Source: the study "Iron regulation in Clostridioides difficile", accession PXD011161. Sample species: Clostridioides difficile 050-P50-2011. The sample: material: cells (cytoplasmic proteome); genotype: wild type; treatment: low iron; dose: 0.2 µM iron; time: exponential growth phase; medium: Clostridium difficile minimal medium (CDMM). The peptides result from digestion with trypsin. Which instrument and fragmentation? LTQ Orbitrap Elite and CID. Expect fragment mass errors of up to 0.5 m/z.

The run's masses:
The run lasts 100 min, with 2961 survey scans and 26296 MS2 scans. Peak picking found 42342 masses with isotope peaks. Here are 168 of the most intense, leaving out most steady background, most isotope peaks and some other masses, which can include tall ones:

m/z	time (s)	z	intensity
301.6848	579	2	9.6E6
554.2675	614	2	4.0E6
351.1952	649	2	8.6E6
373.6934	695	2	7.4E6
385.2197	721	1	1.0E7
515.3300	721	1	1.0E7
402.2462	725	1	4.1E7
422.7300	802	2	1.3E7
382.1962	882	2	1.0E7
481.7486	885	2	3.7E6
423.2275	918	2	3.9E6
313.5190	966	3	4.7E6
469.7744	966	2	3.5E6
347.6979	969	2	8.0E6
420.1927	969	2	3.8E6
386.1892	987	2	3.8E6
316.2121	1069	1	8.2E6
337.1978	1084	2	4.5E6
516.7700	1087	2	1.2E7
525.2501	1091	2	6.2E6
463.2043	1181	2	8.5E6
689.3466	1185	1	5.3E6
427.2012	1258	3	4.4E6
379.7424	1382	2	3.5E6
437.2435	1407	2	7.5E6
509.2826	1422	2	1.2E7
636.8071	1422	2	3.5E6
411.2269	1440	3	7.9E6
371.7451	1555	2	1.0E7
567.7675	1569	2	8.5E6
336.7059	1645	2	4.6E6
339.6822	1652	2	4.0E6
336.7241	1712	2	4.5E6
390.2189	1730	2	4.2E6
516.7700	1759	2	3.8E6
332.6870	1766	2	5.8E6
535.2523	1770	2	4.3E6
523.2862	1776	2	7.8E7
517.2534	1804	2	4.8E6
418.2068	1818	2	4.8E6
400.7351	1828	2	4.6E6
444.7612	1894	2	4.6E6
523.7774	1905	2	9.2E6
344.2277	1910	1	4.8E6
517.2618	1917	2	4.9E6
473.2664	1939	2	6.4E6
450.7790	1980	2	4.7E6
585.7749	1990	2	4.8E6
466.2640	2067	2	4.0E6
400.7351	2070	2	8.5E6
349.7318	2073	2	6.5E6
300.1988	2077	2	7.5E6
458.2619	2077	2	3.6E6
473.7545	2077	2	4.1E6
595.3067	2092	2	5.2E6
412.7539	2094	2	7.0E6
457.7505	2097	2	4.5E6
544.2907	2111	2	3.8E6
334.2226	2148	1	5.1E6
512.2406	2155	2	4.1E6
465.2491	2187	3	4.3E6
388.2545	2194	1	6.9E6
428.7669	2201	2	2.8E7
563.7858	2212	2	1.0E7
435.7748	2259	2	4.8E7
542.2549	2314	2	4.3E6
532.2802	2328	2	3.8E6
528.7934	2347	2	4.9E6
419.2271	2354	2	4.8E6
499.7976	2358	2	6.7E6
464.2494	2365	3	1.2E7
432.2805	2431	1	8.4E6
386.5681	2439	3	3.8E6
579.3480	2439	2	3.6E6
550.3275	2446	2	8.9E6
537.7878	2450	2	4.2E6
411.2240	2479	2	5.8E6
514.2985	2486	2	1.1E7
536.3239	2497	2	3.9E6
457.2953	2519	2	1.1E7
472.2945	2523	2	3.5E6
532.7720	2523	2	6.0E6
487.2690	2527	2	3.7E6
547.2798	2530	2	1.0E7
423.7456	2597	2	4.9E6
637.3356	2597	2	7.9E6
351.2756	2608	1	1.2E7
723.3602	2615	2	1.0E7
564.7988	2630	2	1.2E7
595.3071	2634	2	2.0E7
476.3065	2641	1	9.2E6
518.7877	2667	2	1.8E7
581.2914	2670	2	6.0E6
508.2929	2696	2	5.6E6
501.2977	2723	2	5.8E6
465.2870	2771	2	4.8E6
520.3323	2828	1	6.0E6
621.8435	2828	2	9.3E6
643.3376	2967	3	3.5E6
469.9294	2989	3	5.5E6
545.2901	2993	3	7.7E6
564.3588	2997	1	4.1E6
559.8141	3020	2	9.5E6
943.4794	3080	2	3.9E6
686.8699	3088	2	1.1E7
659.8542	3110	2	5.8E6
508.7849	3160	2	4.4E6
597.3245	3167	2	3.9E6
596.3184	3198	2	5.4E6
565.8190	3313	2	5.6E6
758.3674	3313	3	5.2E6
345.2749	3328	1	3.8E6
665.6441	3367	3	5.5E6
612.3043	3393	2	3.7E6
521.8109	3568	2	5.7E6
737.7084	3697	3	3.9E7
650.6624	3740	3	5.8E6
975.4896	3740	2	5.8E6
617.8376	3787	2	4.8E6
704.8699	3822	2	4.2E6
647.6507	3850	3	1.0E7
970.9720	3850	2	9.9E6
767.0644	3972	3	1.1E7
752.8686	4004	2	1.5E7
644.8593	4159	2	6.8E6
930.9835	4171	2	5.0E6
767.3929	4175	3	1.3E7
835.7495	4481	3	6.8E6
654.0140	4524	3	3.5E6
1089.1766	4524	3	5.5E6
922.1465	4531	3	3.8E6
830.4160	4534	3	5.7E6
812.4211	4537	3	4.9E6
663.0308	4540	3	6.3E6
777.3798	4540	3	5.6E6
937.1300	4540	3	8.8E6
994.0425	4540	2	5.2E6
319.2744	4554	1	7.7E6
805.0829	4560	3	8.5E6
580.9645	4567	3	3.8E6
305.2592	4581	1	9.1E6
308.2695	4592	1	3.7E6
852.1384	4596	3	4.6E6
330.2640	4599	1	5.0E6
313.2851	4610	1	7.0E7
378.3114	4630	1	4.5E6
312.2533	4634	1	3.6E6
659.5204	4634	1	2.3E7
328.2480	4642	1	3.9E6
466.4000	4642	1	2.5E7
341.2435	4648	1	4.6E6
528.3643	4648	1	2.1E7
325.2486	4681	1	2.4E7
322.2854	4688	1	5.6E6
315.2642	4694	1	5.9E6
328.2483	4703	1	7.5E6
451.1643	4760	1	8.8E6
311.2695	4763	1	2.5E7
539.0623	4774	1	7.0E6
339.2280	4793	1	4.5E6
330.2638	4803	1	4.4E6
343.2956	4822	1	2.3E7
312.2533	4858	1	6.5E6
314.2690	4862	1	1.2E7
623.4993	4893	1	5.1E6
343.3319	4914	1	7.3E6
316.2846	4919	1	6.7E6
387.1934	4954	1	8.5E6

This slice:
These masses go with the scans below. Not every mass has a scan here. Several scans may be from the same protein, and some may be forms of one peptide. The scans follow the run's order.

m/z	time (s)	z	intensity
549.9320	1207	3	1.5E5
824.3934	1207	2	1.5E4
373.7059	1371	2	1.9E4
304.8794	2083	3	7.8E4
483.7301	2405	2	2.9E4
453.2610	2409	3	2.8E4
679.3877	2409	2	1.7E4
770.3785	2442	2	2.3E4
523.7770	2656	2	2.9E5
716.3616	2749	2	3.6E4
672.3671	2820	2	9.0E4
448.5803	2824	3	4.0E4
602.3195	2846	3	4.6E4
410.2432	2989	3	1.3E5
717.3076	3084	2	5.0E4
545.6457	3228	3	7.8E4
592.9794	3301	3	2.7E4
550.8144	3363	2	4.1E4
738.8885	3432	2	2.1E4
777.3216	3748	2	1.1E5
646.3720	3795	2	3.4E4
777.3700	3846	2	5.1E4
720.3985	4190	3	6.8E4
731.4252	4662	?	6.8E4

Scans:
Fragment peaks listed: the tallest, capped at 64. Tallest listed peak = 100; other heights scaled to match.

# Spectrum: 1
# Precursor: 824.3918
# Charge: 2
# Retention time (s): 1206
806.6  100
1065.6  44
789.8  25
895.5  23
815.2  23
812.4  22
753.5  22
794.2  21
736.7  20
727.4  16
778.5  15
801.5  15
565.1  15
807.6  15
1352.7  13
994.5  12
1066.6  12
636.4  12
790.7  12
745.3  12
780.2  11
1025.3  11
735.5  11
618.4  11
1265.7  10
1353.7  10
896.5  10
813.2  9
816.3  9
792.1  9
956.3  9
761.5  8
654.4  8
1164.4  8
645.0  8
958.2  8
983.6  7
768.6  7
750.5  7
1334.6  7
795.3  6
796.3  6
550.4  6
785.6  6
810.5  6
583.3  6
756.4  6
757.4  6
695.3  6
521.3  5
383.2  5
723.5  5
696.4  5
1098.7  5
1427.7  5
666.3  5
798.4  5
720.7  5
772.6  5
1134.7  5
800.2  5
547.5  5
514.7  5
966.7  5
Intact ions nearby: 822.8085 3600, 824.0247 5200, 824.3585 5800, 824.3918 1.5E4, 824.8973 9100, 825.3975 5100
Ion assignments:
- 1065.6: y(11)
- 895.5: y(9)
- 815.2: precursor-H2O++
- 753.5: b(8)
- 794.2: y(8)
- 1352.7: y(14)
- 994.5: y(10)
- 1066.6: y(11) isotope
- 636.4: b(7)-H2O
- 745.3: y(15)++
- 735.5: b(8)-H2O
- 1265.7: y(13)
- 1353.7: y(14) isotope
- 896.5: y(9) isotope
- 654.4: b(7)
- 1164.4: y(12)
- 983.6: b(10)
- 1334.6: y(14)-H2O
- 795.3: y(8) isotope
- 550.4: y(6)
- 583.3: b(6)
- 383.2: b(4)
- 1098.7: b(11)
Putative peptide: TGHSTVAVTEDGTSTGK
Confidence: 99%

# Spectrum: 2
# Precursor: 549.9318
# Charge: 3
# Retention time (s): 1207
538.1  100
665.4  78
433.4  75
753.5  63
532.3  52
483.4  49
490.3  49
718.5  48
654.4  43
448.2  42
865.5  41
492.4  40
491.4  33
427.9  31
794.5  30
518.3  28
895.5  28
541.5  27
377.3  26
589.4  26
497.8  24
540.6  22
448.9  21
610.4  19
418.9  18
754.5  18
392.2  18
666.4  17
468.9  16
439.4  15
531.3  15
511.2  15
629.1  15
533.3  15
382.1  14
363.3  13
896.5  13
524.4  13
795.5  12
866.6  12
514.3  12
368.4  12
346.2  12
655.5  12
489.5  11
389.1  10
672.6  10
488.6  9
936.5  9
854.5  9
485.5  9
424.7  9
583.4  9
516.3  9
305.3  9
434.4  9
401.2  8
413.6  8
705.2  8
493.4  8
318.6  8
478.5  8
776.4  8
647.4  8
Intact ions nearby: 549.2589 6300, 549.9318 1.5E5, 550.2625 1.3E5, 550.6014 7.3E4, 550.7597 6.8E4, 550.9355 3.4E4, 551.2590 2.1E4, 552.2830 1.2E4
Same neutral mass as scan 1, in a different charge state and at about the same time. Recurring here: scan 1's b(7), b(8), y(8) and y(9).
Ion assignments:
- 665.4: y(7)
- 753.5: b(8)
- 483.4: b(10)-H2O++
- 654.4: b(7)
- 448.2: y(9)++
- 492.4: b(10)++
- 427.9: b(9)++
- 794.5: y(8)
- 895.5: y(9)
- 377.3: b(8)++
- 754.5: b(8) isotope
- 392.2: y(4)
- 666.4: y(7) isotope
- 629.1: b(13)++
- 896.5: y(9) isotope
- 795.5: y(8) isotope
- 368.4: b(8)-H2O++
- 655.5: b(7) isotope
- 672.6: b(14)++
- 854.5: b(9)
- 305.3: y(3)
- 776.4: y(8)-H2O
- 647.4: y(7)-H2O
Putative peptide: TGHSTVAVTEDGTSTGK
Confidence: 99%

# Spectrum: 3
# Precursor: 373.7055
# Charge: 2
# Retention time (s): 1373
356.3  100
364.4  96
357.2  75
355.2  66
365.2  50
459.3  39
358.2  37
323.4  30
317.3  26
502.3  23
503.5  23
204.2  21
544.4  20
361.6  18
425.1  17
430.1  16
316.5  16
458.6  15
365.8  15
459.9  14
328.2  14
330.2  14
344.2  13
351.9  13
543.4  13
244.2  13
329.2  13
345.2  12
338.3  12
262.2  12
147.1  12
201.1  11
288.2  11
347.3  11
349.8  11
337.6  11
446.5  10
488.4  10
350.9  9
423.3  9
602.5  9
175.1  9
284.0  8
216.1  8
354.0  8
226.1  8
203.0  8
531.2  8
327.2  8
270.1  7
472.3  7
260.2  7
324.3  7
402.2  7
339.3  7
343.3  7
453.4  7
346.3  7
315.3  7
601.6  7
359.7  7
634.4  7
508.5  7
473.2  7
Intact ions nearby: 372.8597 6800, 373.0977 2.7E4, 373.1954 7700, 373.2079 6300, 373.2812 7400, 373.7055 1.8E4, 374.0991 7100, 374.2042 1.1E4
Ion assignments:
- 364.4: precursor-H2O++
- 317.3: y(3) or b(3)
- 204.2: y(2)
- 544.4: y(5)
- 430.1: b(4) or y(4)
- 543.4: b(5)
- 147.1: y(1)
- 175.1: a(2)
- 203.0: b(2)
Putative peptide: DSNIIGK
Confidence: 98%

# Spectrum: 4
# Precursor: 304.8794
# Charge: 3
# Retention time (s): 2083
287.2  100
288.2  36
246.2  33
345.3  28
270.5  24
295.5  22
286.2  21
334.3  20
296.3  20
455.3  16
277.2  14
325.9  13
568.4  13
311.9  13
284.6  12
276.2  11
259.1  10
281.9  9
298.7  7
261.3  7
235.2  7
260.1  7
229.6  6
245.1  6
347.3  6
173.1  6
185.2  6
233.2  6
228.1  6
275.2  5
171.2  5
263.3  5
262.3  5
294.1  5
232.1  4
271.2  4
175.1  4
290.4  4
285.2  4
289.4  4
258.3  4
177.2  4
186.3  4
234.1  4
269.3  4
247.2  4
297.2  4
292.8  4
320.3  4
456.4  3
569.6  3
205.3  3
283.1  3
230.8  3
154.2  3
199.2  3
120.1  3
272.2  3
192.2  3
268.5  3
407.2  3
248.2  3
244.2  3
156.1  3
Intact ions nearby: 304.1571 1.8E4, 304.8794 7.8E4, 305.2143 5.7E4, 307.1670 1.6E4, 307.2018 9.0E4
Ion assignments:
- 287.2: y(5)++
- 246.2: y(2)
- 345.3: y(3)
- 334.3: b(6)++
- 455.3: b(4)
- 568.4: b(5)
- 284.6: b(5)++
- 456.4: b(4) isotope
- 569.6: b(5) isotope
Putative peptide: KLVNIVVK
Confidence: 85%

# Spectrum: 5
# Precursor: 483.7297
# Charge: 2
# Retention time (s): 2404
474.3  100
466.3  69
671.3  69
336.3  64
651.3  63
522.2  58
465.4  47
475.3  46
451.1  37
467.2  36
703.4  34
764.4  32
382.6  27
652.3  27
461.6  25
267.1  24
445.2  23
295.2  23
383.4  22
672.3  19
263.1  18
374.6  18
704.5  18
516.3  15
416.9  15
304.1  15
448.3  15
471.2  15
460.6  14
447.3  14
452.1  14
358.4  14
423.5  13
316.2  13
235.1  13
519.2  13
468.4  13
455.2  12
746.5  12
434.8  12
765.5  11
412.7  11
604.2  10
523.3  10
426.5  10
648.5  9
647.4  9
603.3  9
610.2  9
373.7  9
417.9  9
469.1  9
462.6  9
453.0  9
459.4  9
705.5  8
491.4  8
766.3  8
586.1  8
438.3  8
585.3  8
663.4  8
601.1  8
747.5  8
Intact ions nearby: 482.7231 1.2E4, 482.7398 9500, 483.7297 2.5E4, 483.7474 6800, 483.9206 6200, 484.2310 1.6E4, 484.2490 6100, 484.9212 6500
Ion assignments:
- 651.3: y(5)
- 522.2: y(4)
- 451.1: y(3)
- 764.4: y(6)
- 652.3: y(5) isotope
- 445.2: b(4)
- 304.1: y(2)
- 452.1: y(3) isotope
- 316.2: b(3)
- 765.5: y(6) isotope
- 523.3: y(4) isotope
- 663.4: b(6)
Putative peptide: SDIEAFER
Confidence: 99%

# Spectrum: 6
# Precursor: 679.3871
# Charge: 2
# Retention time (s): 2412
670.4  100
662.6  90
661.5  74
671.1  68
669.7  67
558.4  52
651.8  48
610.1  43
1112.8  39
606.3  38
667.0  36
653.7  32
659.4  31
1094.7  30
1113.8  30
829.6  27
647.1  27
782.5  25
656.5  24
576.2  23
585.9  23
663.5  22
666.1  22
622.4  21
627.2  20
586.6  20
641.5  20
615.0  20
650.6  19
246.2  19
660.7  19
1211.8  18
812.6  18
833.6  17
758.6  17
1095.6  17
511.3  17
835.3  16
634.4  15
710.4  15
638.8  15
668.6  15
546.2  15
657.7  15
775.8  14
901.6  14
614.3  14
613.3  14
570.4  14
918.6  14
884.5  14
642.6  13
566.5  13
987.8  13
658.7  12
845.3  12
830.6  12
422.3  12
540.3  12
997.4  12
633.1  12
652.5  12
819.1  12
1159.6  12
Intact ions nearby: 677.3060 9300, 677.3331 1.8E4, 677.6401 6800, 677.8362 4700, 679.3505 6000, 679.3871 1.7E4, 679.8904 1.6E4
Ion assignments:
- 670.4: precursor-H2O++
- 558.4: y(12)++
- 1112.8: b(12)
- 659.4: y(6)
- 1094.7: b(12)-H2O
- 1113.8: b(12) isotope
- 829.6: y(8)
- 641.5: y(6)-H2O
- 615.0: y(13)++
- 246.2: y(2)
- 1211.8: b(13)
- 812.6: b(9) or y(8)-NH3
- 758.6: y(7)
- 511.3: b(6)-H2O
- 546.2: y(5)
- 987.8: y(10)
- 830.6: y(8) isotope
Putative peptide: EIGASAAVLKGDVK
Confidence: 99%

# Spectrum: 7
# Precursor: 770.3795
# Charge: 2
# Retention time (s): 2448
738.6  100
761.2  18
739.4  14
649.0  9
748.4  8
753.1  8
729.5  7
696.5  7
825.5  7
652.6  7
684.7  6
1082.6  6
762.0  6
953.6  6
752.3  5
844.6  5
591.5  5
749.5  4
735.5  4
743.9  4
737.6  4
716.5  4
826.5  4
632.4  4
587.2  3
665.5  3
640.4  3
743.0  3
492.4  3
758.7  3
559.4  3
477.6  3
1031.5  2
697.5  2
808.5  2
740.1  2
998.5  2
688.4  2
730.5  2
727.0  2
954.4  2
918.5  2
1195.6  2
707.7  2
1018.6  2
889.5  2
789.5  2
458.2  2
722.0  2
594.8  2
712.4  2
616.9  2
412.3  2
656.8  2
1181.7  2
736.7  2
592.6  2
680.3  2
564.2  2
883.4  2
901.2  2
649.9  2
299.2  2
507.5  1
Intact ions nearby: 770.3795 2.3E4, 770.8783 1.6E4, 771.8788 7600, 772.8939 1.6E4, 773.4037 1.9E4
Ion assignments:
- 761.2: precursor-H2O++
- 649.0: y(11)++
- 696.5: y(6)
- 825.5: y(7)
- 1082.6: y(9)
- 953.6: y(8)
- 844.6: b(8)
- 591.5: y(10)++
- 587.2: b(6)
- 492.4: y(4)
- 559.4: a(6)
- 1031.5: b(10)-NH3
- 808.5: y(7)-NH3
- 954.4: y(8) isotope
- 1195.6: b(11)
Putative peptide: TAADVEKEGM(+15.99)FIGR
Confidence: 99%

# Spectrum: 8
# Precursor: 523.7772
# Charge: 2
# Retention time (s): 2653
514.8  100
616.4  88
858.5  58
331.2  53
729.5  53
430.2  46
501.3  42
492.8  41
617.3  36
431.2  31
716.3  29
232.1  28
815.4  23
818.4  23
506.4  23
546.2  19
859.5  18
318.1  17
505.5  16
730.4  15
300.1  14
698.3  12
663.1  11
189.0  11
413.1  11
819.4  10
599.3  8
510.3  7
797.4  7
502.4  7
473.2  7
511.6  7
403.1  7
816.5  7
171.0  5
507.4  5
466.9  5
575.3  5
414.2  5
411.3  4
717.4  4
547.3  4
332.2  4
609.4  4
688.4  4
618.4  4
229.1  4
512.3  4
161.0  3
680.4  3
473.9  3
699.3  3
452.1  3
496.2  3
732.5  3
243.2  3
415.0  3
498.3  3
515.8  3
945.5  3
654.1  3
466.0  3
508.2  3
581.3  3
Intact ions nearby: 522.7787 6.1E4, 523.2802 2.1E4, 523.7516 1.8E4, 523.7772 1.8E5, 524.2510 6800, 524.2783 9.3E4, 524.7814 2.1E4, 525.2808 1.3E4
Ion assignments:
- 514.8: precursor-H2O++
- 616.4: y(6)
- 858.5: y(8)
- 331.2: y(3)
- 729.5: y(7)
- 430.2: y(4)
- 501.3: y(5)
- 716.3: b(7)
- 232.1: y(2)
- 815.4: b(8)
- 546.2: b(5)
- 859.5: y(8) isotope
- 318.1: b(3)
- 730.4: y(7) isotope
- 300.1: b(3)-H2O
- 698.3: b(7)-H2O
- 189.0: b(2)
- 413.1: b(4)-H2O
- 797.4: b(8)-H2O
- 502.4: y(5) isotope
- 816.5: b(8) isotope
- 171.0: b(2)-H2O
- 717.4: b(7) isotope
- 547.3: b(5) isotope
- 161.0: a(2)
- 699.3: b(7)-H2O isotope
- 945.5: y(9)
Putative peptide: TSELDAVVGR
Confidence: 99%

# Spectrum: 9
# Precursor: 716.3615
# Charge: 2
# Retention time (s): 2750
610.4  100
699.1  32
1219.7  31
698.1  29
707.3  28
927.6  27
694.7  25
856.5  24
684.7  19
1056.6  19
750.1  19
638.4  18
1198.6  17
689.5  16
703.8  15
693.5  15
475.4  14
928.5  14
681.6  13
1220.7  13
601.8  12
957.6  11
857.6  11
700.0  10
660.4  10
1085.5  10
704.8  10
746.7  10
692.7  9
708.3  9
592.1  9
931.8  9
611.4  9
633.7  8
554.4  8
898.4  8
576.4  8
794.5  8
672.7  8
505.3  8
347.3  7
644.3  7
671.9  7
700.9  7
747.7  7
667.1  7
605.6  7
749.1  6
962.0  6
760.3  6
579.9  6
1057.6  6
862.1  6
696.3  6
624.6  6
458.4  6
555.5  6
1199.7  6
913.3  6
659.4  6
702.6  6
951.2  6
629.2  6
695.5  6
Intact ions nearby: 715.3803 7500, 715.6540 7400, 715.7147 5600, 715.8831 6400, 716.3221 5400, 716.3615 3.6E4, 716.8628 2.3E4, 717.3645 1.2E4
Ion assignments:
- 610.4: y(10)++
- 1219.7: y(10)
- 707.3: precursor-H2O++
- 927.6: y(8)
- 856.5: y(7)
- 1056.6: y(9)
- 638.4: y(5)
- 1198.6: b(10)
- 475.4: y(4)
- 928.5: y(8) isotope
- 1220.7: y(10) isotope
- 957.6: b(8)
- 857.6: y(7) isotope
- 1085.5: b(9)
- 576.4: b(5)
- 794.5: b(7)
- 505.3: b(4)
- 347.3: y(3)
- 458.4: y(4)-NH3
- 1199.7: b(10) isotope
Putative peptide: LVYEAM(+15.99)AYQISK
Confidence: 99%

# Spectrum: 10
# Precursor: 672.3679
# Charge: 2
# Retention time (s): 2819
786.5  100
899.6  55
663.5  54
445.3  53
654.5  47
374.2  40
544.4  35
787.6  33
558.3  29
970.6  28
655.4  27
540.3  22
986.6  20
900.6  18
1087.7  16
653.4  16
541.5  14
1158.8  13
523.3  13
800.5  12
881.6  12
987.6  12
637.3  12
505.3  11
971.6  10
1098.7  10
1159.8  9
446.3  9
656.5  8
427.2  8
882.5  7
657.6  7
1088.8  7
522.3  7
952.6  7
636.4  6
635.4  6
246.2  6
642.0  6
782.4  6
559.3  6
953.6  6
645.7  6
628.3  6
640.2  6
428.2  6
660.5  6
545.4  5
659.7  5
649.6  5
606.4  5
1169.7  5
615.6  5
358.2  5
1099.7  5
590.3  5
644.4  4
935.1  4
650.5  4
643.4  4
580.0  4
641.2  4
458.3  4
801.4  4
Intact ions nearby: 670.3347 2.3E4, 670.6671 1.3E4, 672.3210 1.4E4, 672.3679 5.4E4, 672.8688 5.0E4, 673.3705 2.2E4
Ion assignments:
- 786.5: y(7)
- 899.6: y(8)
- 663.5: precursor-H2O++
- 445.3: y(4) or b(5)
- 374.2: y(3)
- 544.4: y(5)
- 787.6: y(7) isotope
- 558.3: b(6)
- 970.6: b(10)
- 540.3: b(6)-H2O
- 986.6: y(9)
- 900.6: y(8) isotope
- 1087.7: y(10)
- 653.4: b(7)-H2O
- 1158.8: y(11)
- 800.5: b(8)
- 881.6: y(8)-H2O or b(9)-H2O
- 987.6: y(9) isotope
- 971.6: b(10) isotope
- 1098.7: b(11)
- 1159.8: y(11) isotope
- 1088.8: y(10) isotope
- 952.6: b(10)-H2O
- 246.2: y(2)
- 782.4: b(8)-H2O
- 559.3: b(6) isotope
- 545.4: y(5) isotope
- 1169.7: b(12)
- 358.2: b(4)
- 1099.7: b(11) isotope
- 643.4: a(7)
- 580.0: y(11)++
- 801.4: b(8) isotope
Putative peptide: GQATSIIEVAQAR
Confidence: 99%

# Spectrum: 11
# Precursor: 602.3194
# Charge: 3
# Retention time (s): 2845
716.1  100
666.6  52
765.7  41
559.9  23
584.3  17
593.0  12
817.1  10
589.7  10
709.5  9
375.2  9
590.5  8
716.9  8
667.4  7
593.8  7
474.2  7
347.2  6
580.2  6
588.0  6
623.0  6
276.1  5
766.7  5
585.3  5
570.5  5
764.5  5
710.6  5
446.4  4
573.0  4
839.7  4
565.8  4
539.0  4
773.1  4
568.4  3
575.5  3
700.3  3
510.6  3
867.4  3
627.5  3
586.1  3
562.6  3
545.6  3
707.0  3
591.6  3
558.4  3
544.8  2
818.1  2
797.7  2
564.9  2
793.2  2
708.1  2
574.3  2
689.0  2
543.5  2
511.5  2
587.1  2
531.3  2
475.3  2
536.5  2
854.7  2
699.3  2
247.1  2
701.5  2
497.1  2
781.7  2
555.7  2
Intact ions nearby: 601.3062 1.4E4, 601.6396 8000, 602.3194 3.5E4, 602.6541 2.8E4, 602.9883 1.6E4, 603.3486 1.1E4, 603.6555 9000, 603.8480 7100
Ion assignments:
- 716.1: y(13)++
- 666.6: y(12)++
- 765.7: y(14)++
- 559.9: b(11)++ or y(15)+++
- 375.2: b(4)
- 474.2: b(5)
- 276.1: b(3)
Putative peptide: AGFVVSDSNIKPDNTLK
Confidence: 99%

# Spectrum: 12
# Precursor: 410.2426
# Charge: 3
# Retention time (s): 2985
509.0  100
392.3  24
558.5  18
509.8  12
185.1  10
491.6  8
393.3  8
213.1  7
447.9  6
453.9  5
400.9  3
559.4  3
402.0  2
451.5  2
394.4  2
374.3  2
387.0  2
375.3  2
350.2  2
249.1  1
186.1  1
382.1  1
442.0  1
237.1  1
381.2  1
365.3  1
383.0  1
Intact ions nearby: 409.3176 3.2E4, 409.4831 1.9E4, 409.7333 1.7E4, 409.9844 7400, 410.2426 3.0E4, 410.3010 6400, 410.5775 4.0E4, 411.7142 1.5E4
Ion assignments:
- 509.0: y(9)++
- 558.5: y(10)++
- 185.1: a(2)
- 213.1: b(2)
- 451.5: y(8)++
Putative peptide: LVDELADVVKK
Confidence: 99%

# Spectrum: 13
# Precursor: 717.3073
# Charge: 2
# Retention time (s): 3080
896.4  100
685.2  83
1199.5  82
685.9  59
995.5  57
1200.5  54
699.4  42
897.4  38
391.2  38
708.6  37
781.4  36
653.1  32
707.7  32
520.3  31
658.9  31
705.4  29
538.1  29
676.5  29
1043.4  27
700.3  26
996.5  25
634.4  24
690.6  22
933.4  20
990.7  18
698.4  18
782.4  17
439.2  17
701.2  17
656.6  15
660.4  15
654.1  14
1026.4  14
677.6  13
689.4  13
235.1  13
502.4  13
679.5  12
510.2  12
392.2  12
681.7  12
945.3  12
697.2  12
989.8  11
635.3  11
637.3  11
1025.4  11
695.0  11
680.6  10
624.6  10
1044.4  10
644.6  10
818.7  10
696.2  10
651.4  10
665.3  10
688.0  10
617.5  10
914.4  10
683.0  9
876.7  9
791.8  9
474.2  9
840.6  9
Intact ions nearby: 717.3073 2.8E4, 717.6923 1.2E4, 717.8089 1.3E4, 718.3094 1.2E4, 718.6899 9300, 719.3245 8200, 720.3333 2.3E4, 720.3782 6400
Ion assignments:
- 896.4: y(7)
- 1199.5: y(10)
- 995.5: y(8)
- 1200.5: y(10) isotope
- 897.4: y(7) isotope
- 391.2: y(3)
- 708.6: precursor-H2O++
- 781.4: y(6)
- 653.1: b(6)
- 520.3: y(4)
- 538.1: b(5)
- 1043.4: b(9)
- 996.5: y(8) isotope
- 634.4: y(5)
- 782.4: y(6) isotope
- 439.2: b(4)
- 654.1: b(6) isotope
- 1026.4: b(9)-NH3
- 235.1: b(2)
- 510.2: a(5)
- 392.2: y(3) isotope
- 635.3: y(5) isotope
- 1025.4: b(9)-H2O
- 1044.4: b(9) isotope
- 914.4: b(8)
Putative peptide: SM(+15.99)GM(+15.99)VDFNEPFK
Confidence: 99%

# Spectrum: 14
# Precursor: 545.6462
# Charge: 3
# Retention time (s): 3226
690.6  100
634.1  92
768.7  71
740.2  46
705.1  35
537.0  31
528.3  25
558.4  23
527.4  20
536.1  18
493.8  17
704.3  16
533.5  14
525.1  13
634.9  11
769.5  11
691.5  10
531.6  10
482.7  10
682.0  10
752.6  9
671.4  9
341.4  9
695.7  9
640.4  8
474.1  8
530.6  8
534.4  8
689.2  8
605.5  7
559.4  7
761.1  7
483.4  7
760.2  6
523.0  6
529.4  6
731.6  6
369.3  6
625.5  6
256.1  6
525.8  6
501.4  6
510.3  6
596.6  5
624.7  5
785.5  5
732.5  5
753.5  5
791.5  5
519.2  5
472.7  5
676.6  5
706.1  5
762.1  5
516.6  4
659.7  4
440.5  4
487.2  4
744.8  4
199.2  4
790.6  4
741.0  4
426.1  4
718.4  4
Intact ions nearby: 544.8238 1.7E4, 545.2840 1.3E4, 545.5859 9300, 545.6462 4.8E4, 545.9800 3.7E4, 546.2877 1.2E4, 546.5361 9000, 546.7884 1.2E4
Ion assignments:
- 690.6: y(14)++
- 634.1: y(13)++
- 768.7: y(16)++
- 740.2: y(15)++
- 558.4: y(6)
- 527.4: a(6)
- 493.8: y(15)+++
- 482.7: b(10)++
- 671.4: y(7)
- 341.4: a(4)
- 559.4: y(6) isotope
- 369.3: b(4)
- 256.1: b(3)
- 501.4: y(5)
- 785.5: y(8)
Putative peptide: VGVLGEHASNLGGIIAK
Confidence: 99%

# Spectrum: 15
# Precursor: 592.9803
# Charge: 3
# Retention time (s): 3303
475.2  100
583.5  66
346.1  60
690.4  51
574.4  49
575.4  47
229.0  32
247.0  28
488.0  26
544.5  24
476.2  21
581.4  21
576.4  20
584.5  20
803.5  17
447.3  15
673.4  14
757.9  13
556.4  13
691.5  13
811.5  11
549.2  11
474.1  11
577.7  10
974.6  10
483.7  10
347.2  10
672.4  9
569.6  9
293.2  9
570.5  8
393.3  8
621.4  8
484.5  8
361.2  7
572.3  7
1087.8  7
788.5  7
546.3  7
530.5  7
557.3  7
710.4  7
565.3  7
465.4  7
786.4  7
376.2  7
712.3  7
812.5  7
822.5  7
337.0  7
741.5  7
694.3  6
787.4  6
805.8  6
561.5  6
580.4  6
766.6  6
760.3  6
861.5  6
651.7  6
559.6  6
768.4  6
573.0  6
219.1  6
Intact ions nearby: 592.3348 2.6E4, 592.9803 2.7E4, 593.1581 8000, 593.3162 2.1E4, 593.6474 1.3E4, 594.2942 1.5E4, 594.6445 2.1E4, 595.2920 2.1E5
Ion assignments:
- 475.2: y(4)
- 346.1: y(6)++
- 690.4: y(6)
- 488.0: b(10)++
- 544.5: b(11)++
- 476.2: y(4) isotope
- 803.5: y(7)
- 673.4: y(6)-NH3 or y(13)-H2O++
- 691.5: y(6) isotope
- 811.5: b(9)
- 974.6: b(10)
- 483.7: y(8)++
- 672.4: y(6)-H2O
- 361.2: y(3)
- 1087.8: b(11)
- 786.4: y(7)-NH3
- 812.5: b(9) isotope
- 766.6: b(15)++
- 768.4: y(15)++
Putative peptide: IKGN(+0.98)GGLVAYLNTNDAR
Confidence: 85%

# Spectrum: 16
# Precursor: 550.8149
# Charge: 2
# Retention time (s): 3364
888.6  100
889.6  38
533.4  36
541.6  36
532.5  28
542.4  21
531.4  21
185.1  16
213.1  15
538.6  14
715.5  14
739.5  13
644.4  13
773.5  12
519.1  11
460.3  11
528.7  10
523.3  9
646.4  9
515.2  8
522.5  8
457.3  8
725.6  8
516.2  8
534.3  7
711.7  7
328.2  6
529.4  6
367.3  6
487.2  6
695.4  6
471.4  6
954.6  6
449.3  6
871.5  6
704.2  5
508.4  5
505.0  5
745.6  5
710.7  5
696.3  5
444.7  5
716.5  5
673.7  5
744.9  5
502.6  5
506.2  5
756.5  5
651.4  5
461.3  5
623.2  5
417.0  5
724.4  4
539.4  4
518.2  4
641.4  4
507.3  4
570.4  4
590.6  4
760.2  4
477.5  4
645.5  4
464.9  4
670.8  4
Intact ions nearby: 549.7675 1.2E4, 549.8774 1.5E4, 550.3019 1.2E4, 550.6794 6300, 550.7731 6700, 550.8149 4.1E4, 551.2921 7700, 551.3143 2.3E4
Ion assignments:
- 888.6: y(8)
- 889.6: y(8) isotope
- 541.6: precursor-H2O++
- 531.4: y(5)
- 185.1: a(2)
- 213.1: b(2)
- 644.4: y(6)
- 773.5: y(7)
- 460.3: y(4)
- 457.3: b(4)
- 954.6: b(9)
- 871.5: y(8)-NH3
- 641.4: b(6)
- 570.4: b(5)
- 645.5: y(6) isotope
Putative peptide: LVDELADVVK
Confidence: 99%

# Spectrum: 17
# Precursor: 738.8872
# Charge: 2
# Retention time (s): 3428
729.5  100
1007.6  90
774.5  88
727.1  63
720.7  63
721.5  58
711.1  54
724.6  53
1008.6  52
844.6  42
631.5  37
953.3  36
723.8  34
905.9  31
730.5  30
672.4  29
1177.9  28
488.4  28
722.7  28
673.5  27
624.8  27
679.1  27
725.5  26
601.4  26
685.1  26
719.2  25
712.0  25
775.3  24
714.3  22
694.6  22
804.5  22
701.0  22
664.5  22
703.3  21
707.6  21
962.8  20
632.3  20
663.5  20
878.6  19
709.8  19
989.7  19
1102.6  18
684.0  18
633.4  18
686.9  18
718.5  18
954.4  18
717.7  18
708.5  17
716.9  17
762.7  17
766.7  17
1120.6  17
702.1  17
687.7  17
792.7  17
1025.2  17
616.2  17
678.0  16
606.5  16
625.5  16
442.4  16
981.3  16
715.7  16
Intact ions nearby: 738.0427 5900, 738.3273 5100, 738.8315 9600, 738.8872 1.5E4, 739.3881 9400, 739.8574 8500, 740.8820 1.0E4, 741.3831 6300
Ion assignments:
- 1007.6: y(8)
- 1008.6: y(8) isotope
- 844.6: y(7)
- 488.4: y(4)
- 601.4: y(5)
- 989.7: b(9)
- 1102.6: b(10)
- 1120.6: y(9)
- 442.4: a(5)
Putative peptide: VEAGIYNEILNNK
Confidence: 99%

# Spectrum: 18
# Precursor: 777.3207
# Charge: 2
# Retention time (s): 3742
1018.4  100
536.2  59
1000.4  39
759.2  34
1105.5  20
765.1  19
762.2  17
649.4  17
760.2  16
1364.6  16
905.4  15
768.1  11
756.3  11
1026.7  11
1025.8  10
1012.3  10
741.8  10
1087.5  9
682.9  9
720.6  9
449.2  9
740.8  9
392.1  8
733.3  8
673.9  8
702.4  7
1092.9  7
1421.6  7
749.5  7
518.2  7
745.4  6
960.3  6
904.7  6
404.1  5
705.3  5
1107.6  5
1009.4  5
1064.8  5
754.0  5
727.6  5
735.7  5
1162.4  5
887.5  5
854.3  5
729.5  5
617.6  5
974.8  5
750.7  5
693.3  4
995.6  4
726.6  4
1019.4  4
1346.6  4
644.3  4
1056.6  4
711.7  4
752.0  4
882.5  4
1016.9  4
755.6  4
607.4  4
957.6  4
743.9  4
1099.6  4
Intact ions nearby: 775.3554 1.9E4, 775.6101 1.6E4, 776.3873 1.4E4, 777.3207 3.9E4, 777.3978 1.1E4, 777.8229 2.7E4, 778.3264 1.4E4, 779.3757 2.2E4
Ion assignments: none
Putative peptide: no confident match

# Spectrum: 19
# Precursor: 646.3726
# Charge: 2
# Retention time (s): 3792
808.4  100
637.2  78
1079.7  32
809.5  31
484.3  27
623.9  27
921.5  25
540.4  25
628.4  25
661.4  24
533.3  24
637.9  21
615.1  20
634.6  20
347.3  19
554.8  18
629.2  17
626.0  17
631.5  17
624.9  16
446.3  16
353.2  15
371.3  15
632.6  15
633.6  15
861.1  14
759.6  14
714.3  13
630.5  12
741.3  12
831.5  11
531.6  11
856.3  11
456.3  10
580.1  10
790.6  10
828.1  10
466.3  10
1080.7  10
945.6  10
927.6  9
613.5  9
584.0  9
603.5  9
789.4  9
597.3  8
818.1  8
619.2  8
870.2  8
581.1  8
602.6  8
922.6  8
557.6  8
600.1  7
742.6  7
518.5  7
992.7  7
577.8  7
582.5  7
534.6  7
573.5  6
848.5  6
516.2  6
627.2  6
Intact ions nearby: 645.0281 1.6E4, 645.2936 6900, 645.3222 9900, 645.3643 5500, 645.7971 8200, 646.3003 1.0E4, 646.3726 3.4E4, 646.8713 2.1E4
Ion assignments:
- 808.4: y(7)
- 637.2: precursor-H2O++
- 1079.7: y(10)
- 809.5: y(7) isotope
- 484.3: b(5)
- 921.5: y(8)
- 540.4: y(10)++
- 661.4: y(6)
- 533.3: y(5)
- 347.3: y(3)
- 631.5: b(6)
- 446.3: y(4)
- 353.2: b(4)-H2O
- 371.3: b(4)
- 759.6: b(7)
- 456.3: a(5)
- 466.3: b(5)-H2O
- 1080.7: y(10) isotope
- 945.6: b(9)
- 927.6: b(9)-H2O
- 613.5: b(6)-H2O
- 922.6: y(8) isotope
- 742.6: b(7)-NH3
- 992.7: y(9)
Putative peptide: VLSAIFQSVTAR
Confidence: 99%

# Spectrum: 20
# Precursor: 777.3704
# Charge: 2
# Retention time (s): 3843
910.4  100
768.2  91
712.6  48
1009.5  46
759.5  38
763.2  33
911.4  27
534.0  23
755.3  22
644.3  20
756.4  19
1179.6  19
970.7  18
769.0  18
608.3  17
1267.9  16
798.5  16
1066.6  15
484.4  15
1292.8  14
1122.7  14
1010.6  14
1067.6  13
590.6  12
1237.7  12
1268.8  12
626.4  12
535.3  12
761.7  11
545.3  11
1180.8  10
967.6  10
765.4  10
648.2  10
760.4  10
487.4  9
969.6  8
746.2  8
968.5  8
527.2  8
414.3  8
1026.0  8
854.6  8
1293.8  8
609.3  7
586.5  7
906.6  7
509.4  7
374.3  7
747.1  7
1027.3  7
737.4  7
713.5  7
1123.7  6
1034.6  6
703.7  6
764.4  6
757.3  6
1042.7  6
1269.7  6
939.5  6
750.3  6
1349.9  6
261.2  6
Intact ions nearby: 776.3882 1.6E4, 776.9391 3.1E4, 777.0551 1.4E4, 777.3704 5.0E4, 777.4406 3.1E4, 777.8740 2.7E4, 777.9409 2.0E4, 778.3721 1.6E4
Ion assignments:
- 910.4: y(8)
- 768.2: precursor-H2O++
- 1009.5: y(9)
- 763.2: y(7)
- 911.4: y(8) isotope
- 644.3: b(7)
- 1292.8: b(13)
- 1122.7: y(10)
- 1010.6: y(9) isotope
- 1237.7: y(11)
- 626.4: b(7)-H2O
- 535.3: y(5)
- 545.3: b(6)
- 648.2: y(6)
- 746.2: y(7)-NH3
- 527.2: b(6)-H2O
- 414.3: b(5)-H2O
- 1293.8: b(13) isotope
- 906.6: b(9)
- 1123.7: y(10) isotope
- 764.4: y(7) isotope
Putative peptide: STGADLVFDIDGTDK
Confidence: 99%

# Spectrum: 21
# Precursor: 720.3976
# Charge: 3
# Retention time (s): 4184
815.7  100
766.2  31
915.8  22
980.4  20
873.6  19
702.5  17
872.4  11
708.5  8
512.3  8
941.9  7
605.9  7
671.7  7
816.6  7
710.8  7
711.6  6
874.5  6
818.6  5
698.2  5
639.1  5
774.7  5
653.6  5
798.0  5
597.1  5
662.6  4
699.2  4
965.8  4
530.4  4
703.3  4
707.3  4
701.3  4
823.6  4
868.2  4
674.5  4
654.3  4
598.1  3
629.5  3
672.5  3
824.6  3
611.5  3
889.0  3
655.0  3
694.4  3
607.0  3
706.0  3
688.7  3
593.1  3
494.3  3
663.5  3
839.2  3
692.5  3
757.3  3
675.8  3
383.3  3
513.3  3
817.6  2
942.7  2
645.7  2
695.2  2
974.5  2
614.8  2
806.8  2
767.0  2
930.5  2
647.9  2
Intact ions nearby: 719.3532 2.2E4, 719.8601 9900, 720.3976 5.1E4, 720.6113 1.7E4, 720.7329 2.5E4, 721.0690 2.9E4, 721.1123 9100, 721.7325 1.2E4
Ion assignments: none
Putative peptide: unidentified

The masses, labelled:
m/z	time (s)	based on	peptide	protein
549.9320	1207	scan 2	TGHSTVAVTEDGTSTGK	IMP dehydrogenase (A0A9P3TU79)
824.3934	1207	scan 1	TGHSTVAVTEDGTSTGK	IMP dehydrogenase (A0A9P3TU79)
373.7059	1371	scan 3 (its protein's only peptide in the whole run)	DSNIIGK	ribD (rests on one peptide)
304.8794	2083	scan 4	KLVNIVVK	leuS
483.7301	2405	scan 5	SDIEAFER	ktrB
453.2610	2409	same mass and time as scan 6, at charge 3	EIGASAAVLKGDVK	buk
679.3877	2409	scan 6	EIGASAAVLKGDVK	buk
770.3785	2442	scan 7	TAADVEKEGM(+15.99)FIGR	leuS
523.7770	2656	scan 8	TSELDAVVGR	buk
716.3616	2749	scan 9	LVYEAM(+15.99)AYQISK	buk
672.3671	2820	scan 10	GQATSIIEVAQAR	IMP dehydrogenase (A0A9P3TU79)
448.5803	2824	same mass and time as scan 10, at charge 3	GQATSIIEVAQAR	IMP dehydrogenase (A0A9P3TU79)
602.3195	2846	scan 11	AGFVVSDSNIKPDNTLK	IMP dehydrogenase (A0A9P3TU79)
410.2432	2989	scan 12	LVDELADVVKK	leuS
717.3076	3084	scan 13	SM(+15.99)GM(+15.99)VDFNEPFK	leuS
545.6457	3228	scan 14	VGVLGEHASNLGGIIAK	buk
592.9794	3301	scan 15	IKGN(+0.98)GGLVAYLNTNDAR	buk
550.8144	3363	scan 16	LVDELADVVK	leuS
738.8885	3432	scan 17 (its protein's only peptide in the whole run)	VEAGIYNEILNNK	SEC-C domain-containing protein (A0A9P4DA06) (rests on one peptide)
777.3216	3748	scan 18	unlabelled	-
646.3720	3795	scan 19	VLSAIFQSVTAR	ktrB
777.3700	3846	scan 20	STGADLVFDIDGTDK	leuS
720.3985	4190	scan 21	unlabelled	-
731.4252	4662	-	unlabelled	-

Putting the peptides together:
- Scans 1, 2, 10 and 11: 3 peptides of IMP dehydrogenase (guaB_1, A0A9P3TU79). These scans cover residues 101-117, 126-142 and 330-342 of its 499 residues.
- Scans 4, 7, 12, 13, 16 and 20: 6 peptides of Leucine--tRNA ligase (leuS, Q182K8). These scans cover residues 227-241, 297-310, 541-552, 623-633 and 799-806 of its 806 residues.
- Scans 5 and 19: 2 peptides of Cation transport protein, Trk family (ktrB, A0AAX3H450). These scans cover residues 275-286 and 343-350 of its 458 residues.
- Scans 6, 8, 9, 14 and 15: 5 peptides of Probable butyrate kinase (buk, A0A031WCI2). These scans cover residues 68-77, 101-117, 244-260 and 275-300 of its 359 residues.